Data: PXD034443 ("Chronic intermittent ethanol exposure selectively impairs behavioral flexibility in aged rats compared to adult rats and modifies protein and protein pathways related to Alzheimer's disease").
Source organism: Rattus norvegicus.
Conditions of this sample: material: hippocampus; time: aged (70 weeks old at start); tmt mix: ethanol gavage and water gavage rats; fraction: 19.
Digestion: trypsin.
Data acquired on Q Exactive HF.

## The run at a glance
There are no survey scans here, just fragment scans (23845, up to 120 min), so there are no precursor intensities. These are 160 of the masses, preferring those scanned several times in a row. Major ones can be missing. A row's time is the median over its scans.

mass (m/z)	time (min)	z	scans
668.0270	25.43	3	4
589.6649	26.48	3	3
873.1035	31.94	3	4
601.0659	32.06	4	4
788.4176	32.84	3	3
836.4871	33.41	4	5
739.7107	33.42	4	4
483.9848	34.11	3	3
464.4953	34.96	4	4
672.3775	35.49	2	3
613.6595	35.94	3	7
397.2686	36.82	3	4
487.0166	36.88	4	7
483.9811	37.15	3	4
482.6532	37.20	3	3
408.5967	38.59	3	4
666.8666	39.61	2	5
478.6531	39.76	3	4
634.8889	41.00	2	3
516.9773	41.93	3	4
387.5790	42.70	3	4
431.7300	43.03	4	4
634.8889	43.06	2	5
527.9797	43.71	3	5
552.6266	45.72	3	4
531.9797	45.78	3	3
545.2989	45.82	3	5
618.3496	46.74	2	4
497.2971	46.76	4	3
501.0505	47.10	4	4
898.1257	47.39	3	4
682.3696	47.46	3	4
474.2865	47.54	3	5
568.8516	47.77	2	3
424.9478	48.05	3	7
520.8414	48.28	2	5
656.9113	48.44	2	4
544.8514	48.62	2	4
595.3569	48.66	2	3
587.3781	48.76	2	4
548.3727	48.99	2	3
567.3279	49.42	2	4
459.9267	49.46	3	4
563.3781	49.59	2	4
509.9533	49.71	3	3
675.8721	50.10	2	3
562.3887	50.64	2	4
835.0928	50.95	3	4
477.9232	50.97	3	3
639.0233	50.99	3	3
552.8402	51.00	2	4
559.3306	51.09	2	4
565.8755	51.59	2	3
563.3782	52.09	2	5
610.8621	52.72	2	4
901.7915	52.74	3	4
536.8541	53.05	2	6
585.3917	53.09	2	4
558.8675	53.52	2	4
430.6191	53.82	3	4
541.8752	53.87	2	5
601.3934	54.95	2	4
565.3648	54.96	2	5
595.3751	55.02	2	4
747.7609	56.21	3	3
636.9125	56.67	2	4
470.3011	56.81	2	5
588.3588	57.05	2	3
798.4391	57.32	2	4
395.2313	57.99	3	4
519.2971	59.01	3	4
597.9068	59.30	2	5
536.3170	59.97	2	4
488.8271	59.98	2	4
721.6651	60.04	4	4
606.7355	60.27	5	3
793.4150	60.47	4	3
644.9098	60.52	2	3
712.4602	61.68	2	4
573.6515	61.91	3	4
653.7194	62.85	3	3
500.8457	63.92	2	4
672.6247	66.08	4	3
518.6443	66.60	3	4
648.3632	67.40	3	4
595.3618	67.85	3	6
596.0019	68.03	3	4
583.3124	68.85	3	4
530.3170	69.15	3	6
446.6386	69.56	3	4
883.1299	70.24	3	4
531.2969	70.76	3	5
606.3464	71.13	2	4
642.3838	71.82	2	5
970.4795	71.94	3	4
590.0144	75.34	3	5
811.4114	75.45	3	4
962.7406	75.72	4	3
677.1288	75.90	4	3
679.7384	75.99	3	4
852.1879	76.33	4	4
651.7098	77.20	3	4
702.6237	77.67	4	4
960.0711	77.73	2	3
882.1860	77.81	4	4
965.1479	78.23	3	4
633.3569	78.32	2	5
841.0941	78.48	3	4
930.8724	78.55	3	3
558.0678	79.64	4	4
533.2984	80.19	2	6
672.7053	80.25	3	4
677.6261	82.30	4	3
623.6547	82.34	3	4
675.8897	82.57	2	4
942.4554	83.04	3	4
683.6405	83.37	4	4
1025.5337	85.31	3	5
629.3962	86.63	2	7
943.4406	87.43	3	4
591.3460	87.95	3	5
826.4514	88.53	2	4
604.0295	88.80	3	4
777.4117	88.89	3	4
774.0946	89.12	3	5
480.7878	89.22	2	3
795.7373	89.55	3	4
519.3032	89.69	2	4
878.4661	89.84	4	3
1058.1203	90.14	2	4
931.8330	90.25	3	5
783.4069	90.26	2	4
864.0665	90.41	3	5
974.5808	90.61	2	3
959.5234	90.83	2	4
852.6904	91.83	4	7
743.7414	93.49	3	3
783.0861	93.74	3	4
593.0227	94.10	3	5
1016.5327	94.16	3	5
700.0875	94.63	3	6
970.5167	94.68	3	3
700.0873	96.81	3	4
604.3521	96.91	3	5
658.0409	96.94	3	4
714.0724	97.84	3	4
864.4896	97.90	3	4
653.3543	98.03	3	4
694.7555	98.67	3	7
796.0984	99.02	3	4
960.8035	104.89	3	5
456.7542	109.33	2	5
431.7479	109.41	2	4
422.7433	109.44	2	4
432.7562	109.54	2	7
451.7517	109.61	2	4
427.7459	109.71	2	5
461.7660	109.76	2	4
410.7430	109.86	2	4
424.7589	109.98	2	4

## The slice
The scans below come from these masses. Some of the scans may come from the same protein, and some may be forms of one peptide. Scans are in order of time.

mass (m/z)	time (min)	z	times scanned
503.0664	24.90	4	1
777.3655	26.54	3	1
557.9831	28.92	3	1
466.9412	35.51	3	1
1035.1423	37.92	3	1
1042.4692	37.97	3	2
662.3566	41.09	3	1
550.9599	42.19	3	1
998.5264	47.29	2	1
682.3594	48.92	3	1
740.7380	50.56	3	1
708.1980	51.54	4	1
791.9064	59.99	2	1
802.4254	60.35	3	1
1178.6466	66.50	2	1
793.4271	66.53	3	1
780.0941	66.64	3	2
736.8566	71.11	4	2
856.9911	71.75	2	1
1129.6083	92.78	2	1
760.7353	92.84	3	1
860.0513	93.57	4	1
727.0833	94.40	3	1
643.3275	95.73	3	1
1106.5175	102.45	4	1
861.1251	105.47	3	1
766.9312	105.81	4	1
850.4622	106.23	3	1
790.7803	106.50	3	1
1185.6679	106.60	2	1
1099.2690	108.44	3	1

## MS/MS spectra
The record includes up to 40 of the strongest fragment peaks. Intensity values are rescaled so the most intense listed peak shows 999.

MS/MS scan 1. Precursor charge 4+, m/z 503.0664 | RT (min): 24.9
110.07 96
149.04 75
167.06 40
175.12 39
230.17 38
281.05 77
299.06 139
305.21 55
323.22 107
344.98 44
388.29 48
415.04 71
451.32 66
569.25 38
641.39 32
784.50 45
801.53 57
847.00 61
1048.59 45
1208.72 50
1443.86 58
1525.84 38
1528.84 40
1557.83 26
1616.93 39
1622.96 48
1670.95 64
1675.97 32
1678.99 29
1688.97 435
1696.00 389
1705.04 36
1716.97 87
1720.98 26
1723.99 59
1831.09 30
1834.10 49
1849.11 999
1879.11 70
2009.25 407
Peptide call: (tmtpro)-TGGAGAGK(tmtpro)PPK(tmtpro)R 0.60
Ion assignments:
  175.12 y1
  305.21 whole tag
  784.50 y4-NH3
  801.53 y4
  1208.72 b8
  2009.25 prec

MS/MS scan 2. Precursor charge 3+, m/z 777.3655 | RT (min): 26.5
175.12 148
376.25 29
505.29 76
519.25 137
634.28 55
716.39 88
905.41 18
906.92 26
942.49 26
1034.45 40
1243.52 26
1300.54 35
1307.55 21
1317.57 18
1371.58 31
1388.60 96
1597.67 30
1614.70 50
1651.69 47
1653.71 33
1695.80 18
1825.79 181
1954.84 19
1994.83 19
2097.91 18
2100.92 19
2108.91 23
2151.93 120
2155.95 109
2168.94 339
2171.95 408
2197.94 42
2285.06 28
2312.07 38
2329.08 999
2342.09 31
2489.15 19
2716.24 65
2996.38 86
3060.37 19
Peptide call: (tmtpro)-AEPNPEAGPEERDDGATDR 0.99
Ion assignments:
  175.12 y1
  376.25 b1
  505.29 b2
  519.25 y5
  634.28 y6
  716.39 b4
  905.41 y8
  942.49 b6
  1034.45 y9
  1243.52 y11-NH3
  1300.54 y12-NH3
  1317.57 y12
  1371.58 y13-NH3
  1388.60 y13
  1597.67 y15-NH3
  1614.70 y15
  1825.79 y17
  1954.84 y18
  2155.95 b18

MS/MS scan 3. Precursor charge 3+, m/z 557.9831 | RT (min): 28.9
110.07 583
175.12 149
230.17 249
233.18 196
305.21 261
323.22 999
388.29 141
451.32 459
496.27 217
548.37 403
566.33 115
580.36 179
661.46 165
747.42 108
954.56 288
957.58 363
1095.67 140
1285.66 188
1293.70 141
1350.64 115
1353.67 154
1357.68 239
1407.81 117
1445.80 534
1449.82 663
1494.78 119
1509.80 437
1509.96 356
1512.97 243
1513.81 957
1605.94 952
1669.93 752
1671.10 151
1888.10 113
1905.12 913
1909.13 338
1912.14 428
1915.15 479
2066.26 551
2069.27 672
Peptide call: HVIQSISAQQEK(tmtpro) 0.55
Ion assignments:
  110.07 imm H
  305.21 whole tag
  451.32 y1
  580.36 y2
  747.42 b7-H2O

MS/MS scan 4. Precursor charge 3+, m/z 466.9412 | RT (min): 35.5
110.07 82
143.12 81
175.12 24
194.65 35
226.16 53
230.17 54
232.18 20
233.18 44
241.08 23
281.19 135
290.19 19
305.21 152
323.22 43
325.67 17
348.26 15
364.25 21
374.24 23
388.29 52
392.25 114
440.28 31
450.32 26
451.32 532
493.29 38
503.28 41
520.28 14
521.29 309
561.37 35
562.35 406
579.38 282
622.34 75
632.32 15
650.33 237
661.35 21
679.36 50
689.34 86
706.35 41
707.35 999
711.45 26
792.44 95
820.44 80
Peptide call: (tmtpro)-SEEGLQK(tmtpro) 0.99
Ion assignments:
  226.16 y1++
  290.19 y2++
  305.21 whole tag
  364.25 a1
  392.25 b1
  451.32 y1
  493.29 a2
  503.28 b2-H2O
  521.29 b2
  561.37 y2-H2O
  562.35 y2-NH3
  579.38 y2
  622.34 a3
  632.32 b3-H2O
  650.33 b3
  679.36 a4
  689.34 b4-H2O
  707.35 b4
  792.44 a5
  820.44 b5

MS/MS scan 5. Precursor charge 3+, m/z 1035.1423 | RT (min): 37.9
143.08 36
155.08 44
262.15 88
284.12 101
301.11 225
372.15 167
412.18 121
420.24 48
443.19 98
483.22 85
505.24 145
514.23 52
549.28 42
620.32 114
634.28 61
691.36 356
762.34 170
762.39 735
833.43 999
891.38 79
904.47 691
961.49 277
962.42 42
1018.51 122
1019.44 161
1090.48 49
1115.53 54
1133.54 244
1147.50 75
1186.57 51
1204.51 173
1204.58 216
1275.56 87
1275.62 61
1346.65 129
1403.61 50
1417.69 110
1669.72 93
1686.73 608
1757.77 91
Peptide call: (tmtpro)-DEAAAAAGGDAAAAPGEQAGGAGAEGAEGGESR 0.99
Ion assignments:
  143.08 int AA
  155.08 int PG
  262.15 y2
  284.12 int PGE
  301.11 int AGGD
  412.18 int PGEQ
  420.24 b1
  483.22 int PGEQA
  505.24 y5
  549.28 b2
  620.32 b3
  634.28 y6
  691.36 b4
  762.34 y8
  762.39 b5
  833.43 b6
  891.38 y9
  904.47 b7
  961.49 b8
  962.42 y10
  1018.51 b9
  1019.44 y11
  1090.48 y12
  1115.53 b10-H2O
  1133.54 b10
  1147.50 y13
  1186.57 b11-H2O
  1204.51 y14
  1204.58 b11
  1275.56 y15
  1275.62 b12
  1346.65 b13
  1403.61 y16
  1417.69 b14
  1669.72 y19-NH3
  1686.73 y19
  1757.77 y20

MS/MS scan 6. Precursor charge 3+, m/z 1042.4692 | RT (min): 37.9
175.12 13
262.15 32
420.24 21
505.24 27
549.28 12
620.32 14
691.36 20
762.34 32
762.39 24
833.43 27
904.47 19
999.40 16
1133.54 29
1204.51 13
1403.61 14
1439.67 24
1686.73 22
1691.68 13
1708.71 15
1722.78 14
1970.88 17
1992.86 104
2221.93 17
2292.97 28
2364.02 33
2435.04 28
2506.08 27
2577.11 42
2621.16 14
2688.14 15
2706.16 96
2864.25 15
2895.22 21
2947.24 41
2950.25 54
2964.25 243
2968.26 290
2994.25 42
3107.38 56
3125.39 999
Peptide call: (tmtpro)-DEAAAAAGGDAAAAPGEQAGGAGAEGAEGGESR with a sodium ion in place of a proton (+21.982 Da); the site is not settled 0.40
Ion assignments:
  175.12 y1
  262.15 y2
  420.24 b1
  505.24 y5
  549.28 b2
  620.32 b3
  691.36 b4
  762.34 y8
  762.39 b5
  833.43 b6
  904.47 b7
  1204.51 y14
  1403.61 y16
  1439.67 b14
  1686.73 y19
  1722.78 b17
  1970.88 y23
  2221.93 y26
  2292.97 y27
  2364.02 y28
  2435.04 y29
  2506.08 y30
  2577.11 y31
  2621.16 b28
  2688.14 y32-H2O
  2706.16 y32
  2864.25 b31
  3125.39 prec

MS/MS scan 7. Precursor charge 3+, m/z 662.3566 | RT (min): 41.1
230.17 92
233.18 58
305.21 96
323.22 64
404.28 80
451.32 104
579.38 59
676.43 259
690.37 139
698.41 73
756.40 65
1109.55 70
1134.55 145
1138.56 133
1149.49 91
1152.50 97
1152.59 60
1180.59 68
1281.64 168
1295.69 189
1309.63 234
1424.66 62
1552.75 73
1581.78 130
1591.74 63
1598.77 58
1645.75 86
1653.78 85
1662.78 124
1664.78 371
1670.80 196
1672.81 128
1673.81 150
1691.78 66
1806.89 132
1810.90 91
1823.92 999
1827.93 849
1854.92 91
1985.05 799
Peptide call: unknown

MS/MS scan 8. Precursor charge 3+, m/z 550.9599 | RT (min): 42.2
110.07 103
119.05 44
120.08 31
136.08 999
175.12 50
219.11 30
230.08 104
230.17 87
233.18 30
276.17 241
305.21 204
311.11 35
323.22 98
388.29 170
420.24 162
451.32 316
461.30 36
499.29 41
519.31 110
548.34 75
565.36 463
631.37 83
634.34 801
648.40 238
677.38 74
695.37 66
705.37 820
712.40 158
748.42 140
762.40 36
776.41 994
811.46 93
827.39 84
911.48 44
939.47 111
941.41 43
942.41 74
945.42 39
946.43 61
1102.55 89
Peptide call: (tmtpro)-DVDAAYM(ox)NK(tmtpro) 0.99
Ion assignments:
  136.08 imm Y
  305.21 whole tag
  311.11 int YM(ox)
  420.24 b1
  451.32 y1
  519.31 b2
  548.34 y2-NH3
  565.36 y2
  634.34 b3
  648.40 y3-CH4SO
  677.38 a4
  695.37 y3-NH3
  705.37 b4
  712.40 y3
  748.42 a5
  776.41 b5
  811.46 y4-CH4SO
  911.48 a6
  939.47 b6

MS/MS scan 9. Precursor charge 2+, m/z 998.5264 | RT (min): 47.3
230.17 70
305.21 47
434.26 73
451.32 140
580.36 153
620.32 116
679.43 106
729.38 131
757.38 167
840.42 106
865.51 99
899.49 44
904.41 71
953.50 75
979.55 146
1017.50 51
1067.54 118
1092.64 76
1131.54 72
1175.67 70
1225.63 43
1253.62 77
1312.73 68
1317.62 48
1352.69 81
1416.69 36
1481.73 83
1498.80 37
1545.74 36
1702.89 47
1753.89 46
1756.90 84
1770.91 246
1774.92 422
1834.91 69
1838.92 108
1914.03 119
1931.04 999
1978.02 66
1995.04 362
Peptide call: (tmtpro)-EGEHM(ox)INWVEK(tmtpro) 0.99
Ion assignments:
  305.21 whole tag
  434.26 b1
  451.32 y1
  580.36 y2
  620.32 b3
  679.43 y3
  729.38 a4
  757.38 b4
  840.42 b5-CH4SO
  865.51 y4
  904.41 b5
  953.50 b6-CH4SO
  979.55 y5
  1017.50 b6
  1067.54 b7-CH4SO
  1092.64 y6
  1131.54 b7
  1175.67 y7-CH4SO
  1253.62 b8-CH4SO
  1312.73 y8-CH4SO
  1317.62 b8
  1352.69 b9-CH4SO
  1416.69 b9
  1481.73 b10-CH4SO
  1498.80 y10-CH4SO
  1545.74 b10

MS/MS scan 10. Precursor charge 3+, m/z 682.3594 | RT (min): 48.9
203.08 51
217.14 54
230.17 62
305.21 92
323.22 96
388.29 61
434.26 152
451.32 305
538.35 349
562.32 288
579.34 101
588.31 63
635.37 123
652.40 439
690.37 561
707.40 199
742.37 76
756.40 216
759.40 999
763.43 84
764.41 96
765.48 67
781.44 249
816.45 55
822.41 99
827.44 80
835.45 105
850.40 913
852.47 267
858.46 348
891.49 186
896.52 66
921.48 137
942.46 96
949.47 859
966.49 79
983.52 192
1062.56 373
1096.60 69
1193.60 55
Peptide call: (tmtpro)-EQQC(cam)VIMAENSK(tmtpro) 0.99
Ion assignments:
  203.08 int MA
  305.21 whole tag
  434.26 b1
  451.32 y1
  538.35 y2
  562.32 b2
  635.37 y3-NH3
  652.40 y3
  690.37 b3
  763.43 y4-H2O
  764.41 y4-NH3
  781.44 y4
  822.41 a4
  835.45 y5-NH3
  850.40 b4
  852.47 y5
  921.48 a5
  949.47 b5
  966.49 y6-NH3
  983.52 y6
  1062.56 b6
  1096.60 y7
  1193.60 b7

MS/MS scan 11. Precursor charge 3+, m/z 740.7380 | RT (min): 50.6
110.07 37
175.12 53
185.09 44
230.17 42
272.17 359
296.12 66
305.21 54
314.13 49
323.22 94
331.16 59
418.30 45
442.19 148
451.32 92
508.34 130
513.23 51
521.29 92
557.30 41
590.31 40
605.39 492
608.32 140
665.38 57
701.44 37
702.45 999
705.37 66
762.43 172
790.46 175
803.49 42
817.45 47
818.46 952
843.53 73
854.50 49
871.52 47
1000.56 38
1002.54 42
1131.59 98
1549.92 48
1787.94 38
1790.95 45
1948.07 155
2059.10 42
Peptide call: (tmtpro)-TDSPLPSEQASTPPGK(tmtpro) 0.99
Ion assignments:
  185.09 int SP
  296.12 int PSE-H2O
  305.21 whole tag
  314.13 int PSE
  442.19 int PSEQ
  451.32 y1
  508.34 y2
  513.23 int PSEQA
  521.29 b2
  590.31 b3-H2O
  605.39 y3
  608.32 b3
  702.45 y4
  705.37 b4
  790.46 a5
  803.49 y5
  818.46 b5
  1002.54 b7
  1131.59 b8

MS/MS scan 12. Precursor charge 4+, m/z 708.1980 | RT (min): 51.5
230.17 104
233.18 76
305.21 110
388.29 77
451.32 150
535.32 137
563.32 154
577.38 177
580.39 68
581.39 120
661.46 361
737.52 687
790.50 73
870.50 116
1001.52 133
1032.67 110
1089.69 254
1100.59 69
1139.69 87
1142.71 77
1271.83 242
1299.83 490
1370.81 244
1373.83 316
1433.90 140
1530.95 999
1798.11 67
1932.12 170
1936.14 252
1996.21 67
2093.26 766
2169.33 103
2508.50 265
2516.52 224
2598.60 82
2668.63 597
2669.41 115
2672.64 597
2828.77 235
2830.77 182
Peptide call: (tmtpro)-K(tmtpro)PPTGPLPPNK(tmtpro)EPLK(tmtpro) 0.99
Ion assignments:
  305.21 whole tag
  451.32 y1
  563.32 int PPTGPL
  661.46 y3
  737.52 b1
  790.50 y4
  870.50 int PPNK(tmtpro)E
  1032.67 b4
  1089.69 b5
  1271.83 a7
  1299.83 b7
  1433.90 y7
  1530.95 y8
  1798.11 y11
  1996.21 y13
  2093.26 y14
  2169.33 b12

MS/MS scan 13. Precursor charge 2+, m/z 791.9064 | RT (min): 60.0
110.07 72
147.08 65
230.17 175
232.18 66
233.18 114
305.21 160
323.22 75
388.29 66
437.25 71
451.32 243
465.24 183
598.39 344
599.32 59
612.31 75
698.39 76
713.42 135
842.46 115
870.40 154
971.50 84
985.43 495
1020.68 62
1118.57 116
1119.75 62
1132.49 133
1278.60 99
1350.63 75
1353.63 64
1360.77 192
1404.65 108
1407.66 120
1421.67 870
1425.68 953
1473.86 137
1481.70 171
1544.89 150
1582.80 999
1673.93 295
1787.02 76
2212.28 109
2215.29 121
Peptide call: (tmtpro)-C(cam)FEEDFK(tmtpro) 0.99
Ion assignments:
  305.21 whole tag
  437.25 a1
  451.32 y1
  465.24 b1
  598.39 y2
  612.31 b2
  713.42 y3
  842.46 y4
  870.40 b4
  971.50 y5
  985.43 b5
  1118.57 y6
  1132.49 b6
  1582.80 prec

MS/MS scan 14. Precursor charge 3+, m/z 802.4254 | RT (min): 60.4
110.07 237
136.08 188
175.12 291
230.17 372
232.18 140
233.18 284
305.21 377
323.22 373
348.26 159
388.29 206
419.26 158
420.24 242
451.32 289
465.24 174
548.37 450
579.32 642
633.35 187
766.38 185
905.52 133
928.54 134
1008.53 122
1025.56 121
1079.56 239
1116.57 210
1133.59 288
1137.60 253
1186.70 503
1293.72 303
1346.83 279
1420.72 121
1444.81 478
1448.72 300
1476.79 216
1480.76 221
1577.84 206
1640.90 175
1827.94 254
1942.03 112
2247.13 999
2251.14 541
Peptide call: (tmtpro)-C(cam)VSDK(tmtpro)EALEADLYQR 0.65
Ion assignments:
  136.08 imm Y
  175.12 y1
  305.21 whole tag
  465.24 b1
  579.32 y4
  766.38 b4
  1640.90 b9

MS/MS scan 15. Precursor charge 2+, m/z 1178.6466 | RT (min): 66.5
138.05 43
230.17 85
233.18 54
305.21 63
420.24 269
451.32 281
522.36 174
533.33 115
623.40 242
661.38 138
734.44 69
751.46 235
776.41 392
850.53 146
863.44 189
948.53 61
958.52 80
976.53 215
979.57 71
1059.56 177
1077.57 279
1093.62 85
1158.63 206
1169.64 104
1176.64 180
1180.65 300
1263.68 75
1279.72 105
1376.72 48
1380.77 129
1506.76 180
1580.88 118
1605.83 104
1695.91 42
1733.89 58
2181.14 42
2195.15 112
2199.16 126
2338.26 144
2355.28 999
Peptide call: (tmtpro)-DIQDSLTVSNEVQTAK(tmtpro) 0.99
Ion assignments:
  305.21 whole tag
  420.24 b1
  451.32 y1
  522.36 y2
  533.33 b2
  623.40 y3
  661.38 b3
  734.44 y4-NH3
  751.46 y4
  776.41 b4
  850.53 y5
  863.44 b5
  948.53 a6
  958.52 b6-H2O
  976.53 b6
  979.57 y6
  1059.56 b7-H2O
  1077.57 b7
  1093.62 y7
  1158.63 b8-H2O
  1169.64 prec-H2O++
  1176.64 b8
  1180.65 y8
  1263.68 b9
  1279.72 y9
  1380.77 y10
  1506.76 b11
  1580.88 y12
  1605.83 b12
  1695.91 y13
  1733.89 b13

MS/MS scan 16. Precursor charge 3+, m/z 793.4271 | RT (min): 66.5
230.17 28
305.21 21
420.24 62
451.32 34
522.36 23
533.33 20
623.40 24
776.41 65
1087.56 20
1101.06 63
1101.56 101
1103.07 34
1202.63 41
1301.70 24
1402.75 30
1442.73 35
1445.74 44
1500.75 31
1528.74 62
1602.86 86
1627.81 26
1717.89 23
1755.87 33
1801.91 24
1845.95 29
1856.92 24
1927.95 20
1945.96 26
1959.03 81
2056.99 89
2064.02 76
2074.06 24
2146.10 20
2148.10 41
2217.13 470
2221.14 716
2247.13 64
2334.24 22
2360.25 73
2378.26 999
Against scan 15, the neutral mass is about 21.98 Da heavier. Recurring here: scan 15's b1, b2, b4, y1, y2 and y3. Moved by the same mass: scan 15's b11 to 1528.74, b12 to 1627.81, b13 to 1755.87, y8 to 1202.63, y9 to 1301.70.
Peptide call: (tmtpro)-DIQDSLTVSNEVQTAK(tmtpro) and a sodium ion in place of a proton (+21.982 Da), position not fixed by the fragments 0.90
Ion assignments:
  305.21 whole tag
  420.24 b1
  451.32 y1
  522.36 y2
  533.33 b2
  623.40 y3
  776.41 b4
  1202.63 y8
  1301.70 y9
  1402.75 y10
  1500.75 a11
  1528.74 b11
  1602.86 y12
  1627.81 b12
  1717.89 y13
  1755.87 b13
  1845.95 y14
  1856.92 b14
  1927.95 b15
  1959.03 y15
  2378.26 prec

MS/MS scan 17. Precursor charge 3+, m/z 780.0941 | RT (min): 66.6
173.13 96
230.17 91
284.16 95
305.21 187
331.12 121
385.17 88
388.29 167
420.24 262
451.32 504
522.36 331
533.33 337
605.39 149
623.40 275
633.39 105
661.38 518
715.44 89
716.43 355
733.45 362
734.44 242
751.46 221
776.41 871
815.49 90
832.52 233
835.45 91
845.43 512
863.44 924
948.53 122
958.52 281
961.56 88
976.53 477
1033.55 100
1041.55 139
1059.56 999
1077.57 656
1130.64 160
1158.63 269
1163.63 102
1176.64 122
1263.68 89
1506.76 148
Peptide call: no confident match

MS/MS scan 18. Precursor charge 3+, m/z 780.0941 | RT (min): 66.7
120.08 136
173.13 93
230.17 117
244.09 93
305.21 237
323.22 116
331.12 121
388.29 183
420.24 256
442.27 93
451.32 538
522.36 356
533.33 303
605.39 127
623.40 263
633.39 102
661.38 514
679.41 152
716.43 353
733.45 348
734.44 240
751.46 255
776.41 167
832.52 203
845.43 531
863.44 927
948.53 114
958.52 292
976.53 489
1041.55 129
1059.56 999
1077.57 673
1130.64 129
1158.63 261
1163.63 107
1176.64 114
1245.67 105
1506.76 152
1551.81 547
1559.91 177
Peptide call: not identified

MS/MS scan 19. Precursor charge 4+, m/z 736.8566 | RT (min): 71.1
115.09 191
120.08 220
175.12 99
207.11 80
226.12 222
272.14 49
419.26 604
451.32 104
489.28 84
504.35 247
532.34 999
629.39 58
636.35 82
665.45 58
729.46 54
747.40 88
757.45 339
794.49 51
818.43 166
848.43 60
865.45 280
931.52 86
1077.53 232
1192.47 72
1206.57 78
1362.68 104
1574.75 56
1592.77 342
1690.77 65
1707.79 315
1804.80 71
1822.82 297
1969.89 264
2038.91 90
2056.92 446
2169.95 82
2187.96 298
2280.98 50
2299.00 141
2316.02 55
Peptide call: (tmtpro)-NIPQMSFDDTEREPDQTFSLNR 0.99
Ion assignments:
  120.08 imm F
  175.12 y1
  226.12 int PQ
  272.14 y2-NH3
  419.26 b1
  489.28 y4
  504.35 a2
  532.34 b2
  629.39 b3
  636.35 y5
  729.46 a4
  757.45 b4
  848.43 y7-NH3
  865.45 y7
  1077.53 y9
  1206.57 y10
  1362.68 y11
  1574.75 y13-H2O
  1592.77 y13
  1690.77 y14-NH3
  1707.79 y14
  1804.80 y15-H2O
  1822.82 y15
  1969.89 y16
  2038.91 y17-H2O
  2056.92 y17
  2169.95 y18-H2O
  2187.96 y18
  2299.00 y19-NH3
  2316.02 y19

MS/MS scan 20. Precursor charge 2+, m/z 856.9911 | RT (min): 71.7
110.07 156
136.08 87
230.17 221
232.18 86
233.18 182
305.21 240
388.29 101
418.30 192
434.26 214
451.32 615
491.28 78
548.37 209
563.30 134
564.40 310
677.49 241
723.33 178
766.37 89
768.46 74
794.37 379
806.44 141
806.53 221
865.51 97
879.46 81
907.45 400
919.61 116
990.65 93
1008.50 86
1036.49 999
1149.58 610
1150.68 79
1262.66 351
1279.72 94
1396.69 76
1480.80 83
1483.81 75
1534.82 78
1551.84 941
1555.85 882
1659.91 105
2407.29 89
Peptide call: (tmtpro)-EEC(cam)ALEIIK(tmtpro) 0.99
Ion assignments:
  305.21 whole tag
  434.26 b1
  451.32 y1
  563.30 b2
  564.40 y2
  677.49 y3
  723.33 b3
  766.37 a4
  794.37 b4
  806.53 y4
  879.46 a5
  907.45 b5
  919.61 y5
  990.65 y6
  1008.50 a6
  1036.49 b6
  1149.58 b7
  1150.68 y7
  1262.66 b8
  1279.72 y8

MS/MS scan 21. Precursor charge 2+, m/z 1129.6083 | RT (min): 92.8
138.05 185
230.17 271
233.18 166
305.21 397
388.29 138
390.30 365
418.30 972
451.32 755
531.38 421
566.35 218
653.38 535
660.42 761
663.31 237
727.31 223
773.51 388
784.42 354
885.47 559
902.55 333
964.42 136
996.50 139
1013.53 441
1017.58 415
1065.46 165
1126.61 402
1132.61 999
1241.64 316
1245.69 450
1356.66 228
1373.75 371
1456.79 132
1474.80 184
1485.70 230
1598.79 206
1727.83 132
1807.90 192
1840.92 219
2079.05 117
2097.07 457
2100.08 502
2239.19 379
Peptide call: (tmtpro)-ILELEDDIQTMSDK(tmtpro) 0.99
Ion assignments:
  305.21 whole tag
  390.30 a1
  418.30 b1
  451.32 y1
  531.38 b2
  566.35 y2
  653.38 y3
  660.42 b3
  773.51 b4
  784.42 y4
  885.47 y5
  902.55 b5
  996.50 y6-NH3
  1013.53 y6
  1017.58 b6
  1126.61 y7
  1132.61 b7
  1241.64 y8
  1245.69 b8
  1356.66 y9
  1373.75 b9
  1456.79 b10-H2O
  1474.80 b10
  1485.70 y10
  1598.79 y11
  1727.83 y12
  1807.90 b13
  1840.92 y13

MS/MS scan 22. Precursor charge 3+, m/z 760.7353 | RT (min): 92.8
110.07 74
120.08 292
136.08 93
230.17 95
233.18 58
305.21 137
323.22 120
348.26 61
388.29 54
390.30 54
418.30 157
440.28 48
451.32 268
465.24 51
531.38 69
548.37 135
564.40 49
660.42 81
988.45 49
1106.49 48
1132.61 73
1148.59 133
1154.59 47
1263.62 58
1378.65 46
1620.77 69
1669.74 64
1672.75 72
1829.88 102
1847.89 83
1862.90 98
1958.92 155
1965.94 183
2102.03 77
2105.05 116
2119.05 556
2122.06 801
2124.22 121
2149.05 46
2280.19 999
Against scan 21, this peptide measures about 21.98 Da heavier. Shared peaks include that scan's b1, b2, b3 and y1. Shifted by that mass: scan 21's b7 to 1154.59, b13 to 1829.88, y8 to 1263.62, y9 to 1378.65, y11 to 1620.77.
Peptide call: (tmtpro)-ILELEDDIQTMSDK(tmtpro) with a sodium ion in place of a proton (+21.982 Da) (unlocalised) 0.90
Ion assignments:
  305.21 whole tag
  390.30 a1
  418.30 b1
  451.32 y1
  531.38 b2
  660.42 b3
  1154.59 b7
  1263.62 y8
  1378.65 y9
  1620.77 y11
  1829.88 b13
  1862.90 y13
  2280.19 prec

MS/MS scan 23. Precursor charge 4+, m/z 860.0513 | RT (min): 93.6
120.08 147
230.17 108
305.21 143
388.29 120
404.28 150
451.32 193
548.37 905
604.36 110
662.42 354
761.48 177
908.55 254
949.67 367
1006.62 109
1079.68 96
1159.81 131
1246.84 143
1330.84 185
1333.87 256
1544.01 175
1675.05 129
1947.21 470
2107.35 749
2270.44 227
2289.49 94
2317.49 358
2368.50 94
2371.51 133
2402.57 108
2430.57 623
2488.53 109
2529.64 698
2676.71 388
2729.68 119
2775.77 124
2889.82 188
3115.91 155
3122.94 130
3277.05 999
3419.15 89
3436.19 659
Peptide call: (tmtpro)-VIK(tmtpro)PISSPLMK(tmtpro)PLLVFVNPK(tmtpro) 0.99
Ion assignments:
  120.08 imm F
  305.21 whole tag
  404.28 b1
  451.32 y1
  548.37 y2
  662.42 y3
  761.48 y4
  908.55 y5
  949.67 b3
  1159.81 b5
  1246.84 b6
  1330.84 y9
  1333.87 b7
  1544.01 b9
  1675.05 b10
  2107.35 b11
  2289.49 a13
  2317.49 b13
  2402.57 a14
  2430.57 b14
  2488.53 y17
  2529.64 b15
  2676.71 b16
  2775.77 b17
  2889.82 b18

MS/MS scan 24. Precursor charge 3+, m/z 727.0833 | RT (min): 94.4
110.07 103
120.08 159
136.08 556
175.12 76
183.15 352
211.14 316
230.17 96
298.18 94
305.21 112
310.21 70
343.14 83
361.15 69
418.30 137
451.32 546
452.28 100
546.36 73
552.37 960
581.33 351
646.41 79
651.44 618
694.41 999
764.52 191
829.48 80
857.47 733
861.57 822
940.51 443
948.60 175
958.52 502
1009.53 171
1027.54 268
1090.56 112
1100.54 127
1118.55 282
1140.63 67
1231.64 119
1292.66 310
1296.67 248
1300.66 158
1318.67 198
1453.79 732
Peptide call: (tmtpro)-FELYTC(cam)LSPLVTK(tmtpro) 0.99
Ion assignments:
  120.08 imm F
  136.08 imm Y
  183.15 int PL-CO
  211.14 int PL
  298.18 int LSP
  305.21 whole tag
  310.21 int PLV
  343.14 int C(cam)LS-H2O
  361.15 int C(cam)LS
  451.32 y1
  452.28 b1
  552.37 y2
  581.33 b2
  651.44 y3
  694.41 b3
  764.52 y4
  829.48 a4
  857.47 b4
  861.57 y5
  940.51 b5-H2O
  948.60 y6
  958.52 b5
  1090.56 a6
  1100.54 b6-H2O
  1118.55 b6
  1231.64 b7
  1300.66 b8-H2O
  1318.67 b8

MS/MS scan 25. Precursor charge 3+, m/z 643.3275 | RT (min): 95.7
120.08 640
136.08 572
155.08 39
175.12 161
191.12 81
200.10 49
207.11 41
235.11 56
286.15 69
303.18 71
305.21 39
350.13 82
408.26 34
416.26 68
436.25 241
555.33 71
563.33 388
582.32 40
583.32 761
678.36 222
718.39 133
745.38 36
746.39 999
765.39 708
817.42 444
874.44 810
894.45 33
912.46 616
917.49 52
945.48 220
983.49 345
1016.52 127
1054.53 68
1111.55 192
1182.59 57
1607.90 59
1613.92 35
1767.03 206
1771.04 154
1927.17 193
Peptide call: (tmtpro)-MFYAGAAFSDFLQR 0.99
Ion assignments:
  120.08 imm F
  136.08 imm Y
  175.12 y1
  200.10 int AGA
  207.11 int YA-CO
  235.11 int YA
  286.15 y2-NH3
  303.18 y2
  305.21 whole tag
  350.13 int FSD
  408.26 a1
  416.26 y3
  436.25 b1
  555.33 a2
  563.33 y4
  583.32 b2
  678.36 y5
  718.39 a3
  746.39 b3
  765.39 y6
  817.42 b4
  874.44 b5
  894.45 y7-H2O
  912.46 y7
  917.49 a6
  945.48 b6
  983.49 y8
  1016.52 b7
  1054.53 y9
  1111.55 y10
  1182.59 y11

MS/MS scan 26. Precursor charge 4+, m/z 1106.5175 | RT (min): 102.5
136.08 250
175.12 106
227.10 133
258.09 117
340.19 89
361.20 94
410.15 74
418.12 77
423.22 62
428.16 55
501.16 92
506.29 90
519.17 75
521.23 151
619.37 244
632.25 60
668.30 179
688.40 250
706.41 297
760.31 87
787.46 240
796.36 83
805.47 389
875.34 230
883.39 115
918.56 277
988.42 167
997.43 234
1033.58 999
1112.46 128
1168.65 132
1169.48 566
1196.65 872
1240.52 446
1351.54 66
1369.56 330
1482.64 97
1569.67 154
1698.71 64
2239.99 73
Peptide call: (tmtpro)-NSISVLDYPC(cam)C(cam)TIQDLPELTTESLEAGDNSQFC(cam)WR 0.99
Ion assignments:
  136.08 imm Y
  175.12 y1
  227.10 int PE
  258.09 int PC(cam)
  340.19 int LPE
  361.20 y2
  418.12 int PC(cam)C(cam)
  506.29 b2
  519.17 int PC(cam)C(cam)T
  521.23 y3
  619.37 b3
  632.25 int PC(cam)C(cam)TI
  668.30 y4
  688.40 b4-H2O
  706.41 b4
  760.31 int PC(cam)C(cam)TIQ
  787.46 b5-H2O
  796.36 y5
  805.47 b5
  883.39 y6
  918.56 b6
  997.43 y7
  1033.58 b7
  1112.46 y8
  1168.65 a8
  1169.48 y9
  1196.65 b8
  1240.52 y10
  1351.54 y11-H2O
  1369.56 y11
  1482.64 y12
  1569.67 y13
  1698.71 y14
  2239.99 y19

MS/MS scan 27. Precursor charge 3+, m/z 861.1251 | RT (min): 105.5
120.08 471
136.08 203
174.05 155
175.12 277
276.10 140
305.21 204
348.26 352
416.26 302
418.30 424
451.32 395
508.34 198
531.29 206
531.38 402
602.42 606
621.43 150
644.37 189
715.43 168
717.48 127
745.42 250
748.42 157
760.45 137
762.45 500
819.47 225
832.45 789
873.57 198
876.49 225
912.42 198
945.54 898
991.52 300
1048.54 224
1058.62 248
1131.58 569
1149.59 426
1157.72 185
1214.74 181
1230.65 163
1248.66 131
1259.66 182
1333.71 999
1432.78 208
Peptide call: (tmtpro)-ILAC(cam)GGDGTVGW(diox)ILSTLDQLR 0.90
Ion assignments:
  175.12 y1
  276.10 int GW(diox)
  305.21 whole tag
  416.26 y3
  418.30 b1
  531.29 y4
  531.38 b2
  602.42 b3
  644.37 y5
  745.42 y6
  762.45 b4
  819.47 b5
  832.45 y7
  876.49 b6
  945.54 y8
  991.52 b7
  1048.54 b8
  1058.62 y9
  1131.58 b9-H2O
  1149.59 b9
  1230.65 b10-H2O
  1248.66 b10
  1259.66 y10-NH3
  1333.71 y11
  1432.78 y12

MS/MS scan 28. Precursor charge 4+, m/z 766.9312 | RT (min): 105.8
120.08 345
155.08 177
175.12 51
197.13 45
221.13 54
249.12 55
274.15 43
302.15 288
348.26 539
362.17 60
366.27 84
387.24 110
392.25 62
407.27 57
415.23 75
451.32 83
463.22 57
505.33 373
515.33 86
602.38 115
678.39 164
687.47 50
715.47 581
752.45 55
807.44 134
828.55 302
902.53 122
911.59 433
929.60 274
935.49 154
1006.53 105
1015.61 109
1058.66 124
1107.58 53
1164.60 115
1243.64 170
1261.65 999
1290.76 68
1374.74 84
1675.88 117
Peptide call: (tmtpro)-SIPLITFVDVPGFLPGTAQEYGGIIR 0.99
Ion assignments:
  120.08 imm F
  155.08 int PG
  175.12 y1
  197.13 int VP
  221.13 int TF-CO
  249.12 int TF
  302.15 int PGF
  362.17 int FVD
  392.25 b1
  415.23 int PGFL
  463.22 int TFVD
  505.33 b2
  515.33 y5
  602.38 b3
  678.39 y6
  687.47 a4
  715.47 b4
  807.44 y7
  828.55 b5
  911.59 b6-H2O
  929.60 b6
  935.49 y8
  1006.53 y9
  1058.66 b7-H2O
  1107.58 y10
  1164.60 y11
  1243.64 y12-H2O
  1261.65 y12
  1290.76 b9
  1374.74 y13
  1675.88 y16

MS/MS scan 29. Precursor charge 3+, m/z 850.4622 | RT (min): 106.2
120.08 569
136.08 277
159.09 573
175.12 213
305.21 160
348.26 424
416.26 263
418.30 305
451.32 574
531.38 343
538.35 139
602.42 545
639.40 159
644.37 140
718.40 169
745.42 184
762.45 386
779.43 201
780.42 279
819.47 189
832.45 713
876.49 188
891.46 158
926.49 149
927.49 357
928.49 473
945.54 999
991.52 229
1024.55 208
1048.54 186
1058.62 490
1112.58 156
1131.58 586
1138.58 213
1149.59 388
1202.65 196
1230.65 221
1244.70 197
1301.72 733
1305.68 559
Against scan 27, the neutral mass is about 31.99 Da lighter. The peaks in common include scan 27's b9, y1, y3, y5, y6, y7, y8 and y9. Shifted by that mass: that scan's y11 to 1301.72.
Peptide call: (tmtpro)-ILAC(cam)GGDGTVGWILSTLDQLR 0.99
Ion assignments:
  159.09 imm W
  175.12 y1
  305.21 whole tag
  416.26 y3
  418.30 b1
  531.38 b2
  602.42 b3
  644.37 y5
  745.42 y6
  762.45 b4
  819.47 b5
  832.45 y7
  876.49 b6
  945.54 y8
  991.52 b7
  1048.54 b8
  1058.62 y9
  1131.58 b9-H2O
  1149.59 b9
  1230.65 b10-H2O
  1244.70 y10
  1301.72 y11
  1305.68 b11

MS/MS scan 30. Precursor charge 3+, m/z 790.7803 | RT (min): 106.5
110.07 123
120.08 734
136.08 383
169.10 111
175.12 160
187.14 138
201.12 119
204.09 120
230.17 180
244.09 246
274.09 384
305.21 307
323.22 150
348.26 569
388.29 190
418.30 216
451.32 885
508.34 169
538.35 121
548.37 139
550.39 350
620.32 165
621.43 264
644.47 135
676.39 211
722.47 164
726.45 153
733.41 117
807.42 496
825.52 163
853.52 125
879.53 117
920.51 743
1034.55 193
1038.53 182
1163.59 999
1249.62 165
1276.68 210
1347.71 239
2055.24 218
Peptide call: (tmtpro)-LEEMINELAVAMTAVK(tmtpro) 0.99
Ion assignments:
  244.09 int NE
  305.21 whole tag
  418.30 b1
  451.32 y1
  550.39 y2
  621.43 y3
  676.39 b3
  722.47 y4
  807.42 b4
  853.52 y5
  920.51 b5
  1034.55 b6
  1163.59 b7
  1276.68 b8
  1347.71 b9

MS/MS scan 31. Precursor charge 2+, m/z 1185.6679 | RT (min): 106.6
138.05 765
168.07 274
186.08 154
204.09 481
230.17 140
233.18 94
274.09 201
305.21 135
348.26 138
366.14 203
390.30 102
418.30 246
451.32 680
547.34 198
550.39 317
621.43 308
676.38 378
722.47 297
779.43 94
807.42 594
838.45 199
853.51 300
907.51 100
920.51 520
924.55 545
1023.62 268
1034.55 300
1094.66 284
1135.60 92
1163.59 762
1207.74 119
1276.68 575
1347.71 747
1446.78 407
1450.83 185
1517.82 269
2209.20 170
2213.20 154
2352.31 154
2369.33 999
The same neutral mass as scan 30, at another charge and at about the same time. Shared peaks include scan 30's b7, b8, b9, y1, y2, y3, y4 and y5.
Peptide call: (tmtpro)-LEEMINELAVAMTAVK(tmtpro) 0.99
Ion assignments:
  305.21 whole tag
  390.30 a1
  418.30 b1
  451.32 y1
  547.34 b2
  550.39 y2
  621.43 y3
  676.38 b3
  722.47 y4
  779.43 a4
  807.42 b4
  853.51 y5
  920.51 b5
  924.55 y6
  1023.62 y7
  1034.55 b6
  1094.66 y8
  1135.60 a7
  1163.59 b7
  1207.74 y9
  1276.68 b8
  1347.71 b9
  1446.78 b10
  1450.83 y11
  1517.82 b11

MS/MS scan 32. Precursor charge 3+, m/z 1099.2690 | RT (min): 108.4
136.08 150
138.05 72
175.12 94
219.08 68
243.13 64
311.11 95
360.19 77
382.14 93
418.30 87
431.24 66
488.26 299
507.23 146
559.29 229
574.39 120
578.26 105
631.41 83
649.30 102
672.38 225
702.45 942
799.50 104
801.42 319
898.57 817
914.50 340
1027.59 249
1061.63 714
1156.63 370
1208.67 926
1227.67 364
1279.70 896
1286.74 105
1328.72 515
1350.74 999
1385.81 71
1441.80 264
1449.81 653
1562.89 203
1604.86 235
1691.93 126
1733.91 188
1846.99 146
Peptide call: (tmtpro)-IGVGAPVYM(ox)AAVLEYLTAEILELAGNAAR 0.99
Ion assignments:
  136.08 imm Y
  175.12 y1
  219.08 int M(ox)A
  243.13 int LE
  311.11 int YM(ox)
  360.19 int PVY
  382.14 int YM(ox)A
  418.30 b1
  431.24 y4
  488.26 y5
  507.23 int PVYM(ox)
  559.29 y6
  574.39 b3
  578.26 int PVYM(ox)A
  631.41 b4
  649.30 int PVYM(ox)AA
  672.38 y7
  702.45 b5
  799.50 b6
  801.42 y8
  898.57 b7
  914.50 y9
  1027.59 y10
  1061.63 b8
  1156.63 y11
  1208.67 b9
  1227.67 y12
  1279.70 b10
  1286.74 b11-CH4SO
  1328.72 y13
  1350.74 b11
  1385.81 b12-CH4SO
  1441.80 y14
  1449.81 b12
  1562.89 b13
  1604.86 y15
  1691.93 b14
  1733.91 y16
  1846.99 y17

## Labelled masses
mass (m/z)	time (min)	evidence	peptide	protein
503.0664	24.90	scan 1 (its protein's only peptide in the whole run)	(tmtpro)-TGGAGAGK(tmtpro)PPK(tmtpro)R (uncertain)	Kcnq2, if the peptide is right (rests on one peptide)
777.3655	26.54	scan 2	(tmtpro)-AEPNPEAGPEERDDGATDR	Dgkz
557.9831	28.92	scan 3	HVIQSISAQQEK(tmtpro) (uncertain)	Atp5pb, if the peptide is right
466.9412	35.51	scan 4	(tmtpro)-SEEGLQK(tmtpro)	Hsd11b1
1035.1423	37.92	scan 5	(tmtpro)-DEAAAAAGGDAAAAPGEQAGGAGAEGAEGGESR	Marcks
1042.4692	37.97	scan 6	(tmtpro)-DEAAAAAGGDAAAAPGEQAGGAGAEGAEGGESR and a sodium ion in place of a proton (+21.982 Da), position not fixed by the fragments (only a guess)	Marcks, if the peptide is right
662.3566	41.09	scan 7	unlabelled	-
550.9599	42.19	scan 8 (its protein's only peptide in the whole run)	(tmtpro)-DVDAAYM(ox)NK(tmtpro)	Krt5 (or a close relative), a contaminant (rests on one peptide)
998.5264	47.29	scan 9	(tmtpro)-EGEHM(ox)INWVEK(tmtpro)	Atp5pb
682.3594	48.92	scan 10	(tmtpro)-EQQC(cam)VIMAENSK(tmtpro)	Plg
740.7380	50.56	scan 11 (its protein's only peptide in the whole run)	(tmtpro)-TDSPLPSEQASTPPGK(tmtpro)	Tmem115 (rests on one peptide)
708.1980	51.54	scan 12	(tmtpro)-K(tmtpro)PPTGPLPPNK(tmtpro)EPLK(tmtpro)	Prrc2a
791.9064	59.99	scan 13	(tmtpro)-C(cam)FEEDFK(tmtpro)	Strip2
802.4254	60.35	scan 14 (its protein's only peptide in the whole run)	(tmtpro)-C(cam)VSDK(tmtpro)EALEADLYQR (uncertain)	Xrcc4, if the peptide is right (rests on one peptide)
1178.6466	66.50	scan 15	(tmtpro)-DIQDSLTVSNEVQTAK(tmtpro)	Capza2
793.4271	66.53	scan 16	(tmtpro)-DIQDSLTVSNEVQTAK(tmtpro) with a sodium ion in place of a proton (+21.982 Da); the site is not settled	Capza2
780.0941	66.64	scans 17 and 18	unlabelled	-
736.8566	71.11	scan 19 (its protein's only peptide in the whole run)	(tmtpro)-NIPQMSFDDTEREPDQTFSLNR	Pithd1 (rests on one peptide)
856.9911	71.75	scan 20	(tmtpro)-EEC(cam)ALEIIK(tmtpro)	Hsd11b1
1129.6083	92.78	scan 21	(tmtpro)-ILELEDDIQTMSDK(tmtpro)	Calcoco1
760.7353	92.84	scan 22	(tmtpro)-ILELEDDIQTMSDK(tmtpro) with a sodium ion in place of a proton (+21.982 Da); the site is not settled	Calcoco1
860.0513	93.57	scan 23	(tmtpro)-VIK(tmtpro)PISSPLMK(tmtpro)PLLVFVNPK(tmtpro)	Dgki
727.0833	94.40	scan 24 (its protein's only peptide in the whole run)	(tmtpro)-FELYTC(cam)LSPLVTK(tmtpro)	Mon1b (rests on one peptide)
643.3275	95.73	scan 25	(tmtpro)-MFYAGAAFSDFLQR	Dgki
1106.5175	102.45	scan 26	(tmtpro)-NSISVLDYPC(cam)C(cam)TIQDLPELTTESLEAGDNSQFC(cam)WR	Strip2
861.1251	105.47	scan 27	(tmtpro)-ILAC(cam)GGDGTVGW(diox)ILSTLDQLR	Dgkz
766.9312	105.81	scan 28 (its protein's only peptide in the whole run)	(tmtpro)-SIPLITFVDVPGFLPGTAQEYGGIIR	Pccb (rests on one peptide)
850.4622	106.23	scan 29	(tmtpro)-ILAC(cam)GGDGTVGWILSTLDQLR	Dgkz
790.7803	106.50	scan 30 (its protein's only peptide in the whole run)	(tmtpro)-LEEMINELAVAMTAVK(tmtpro)	Tmed2 (rests on one peptide)
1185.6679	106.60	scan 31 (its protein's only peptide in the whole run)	(tmtpro)-LEEMINELAVAMTAVK(tmtpro)	Tmed2 (rests on one peptide)
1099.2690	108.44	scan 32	(tmtpro)-IGVGAPVYM(ox)AAVLEYLTAEILELAGNAAR	Macroh2a1

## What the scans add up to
- Scans 2, 27 and 29: 2 peptides of Diacylglycerol kinase zeta (Dgkz, O08560). These scans cover residues 349-369 and 424-442 of its 929 residues.
- Scans 4 and 20: 2 peptides of 11-beta-hydroxysteroid dehydrogenase 1 (Hsd11b1, P16232). These scans cover residues 63-69 and 235-243 of its 288 residues.
- Scans 13 and 26: 2 peptides of Striatin interacting protein 2 (Strip2, A0A8I6G7M4). These scans cover residues 92-98 and 635-669 of its 844 residues.
- Scans 23 and 25: 2 peptides of Diacylglycerol kinase iota (Dgki, F1MAB7). These scans cover residues 360-379 and 557-570 of its 1050 residues.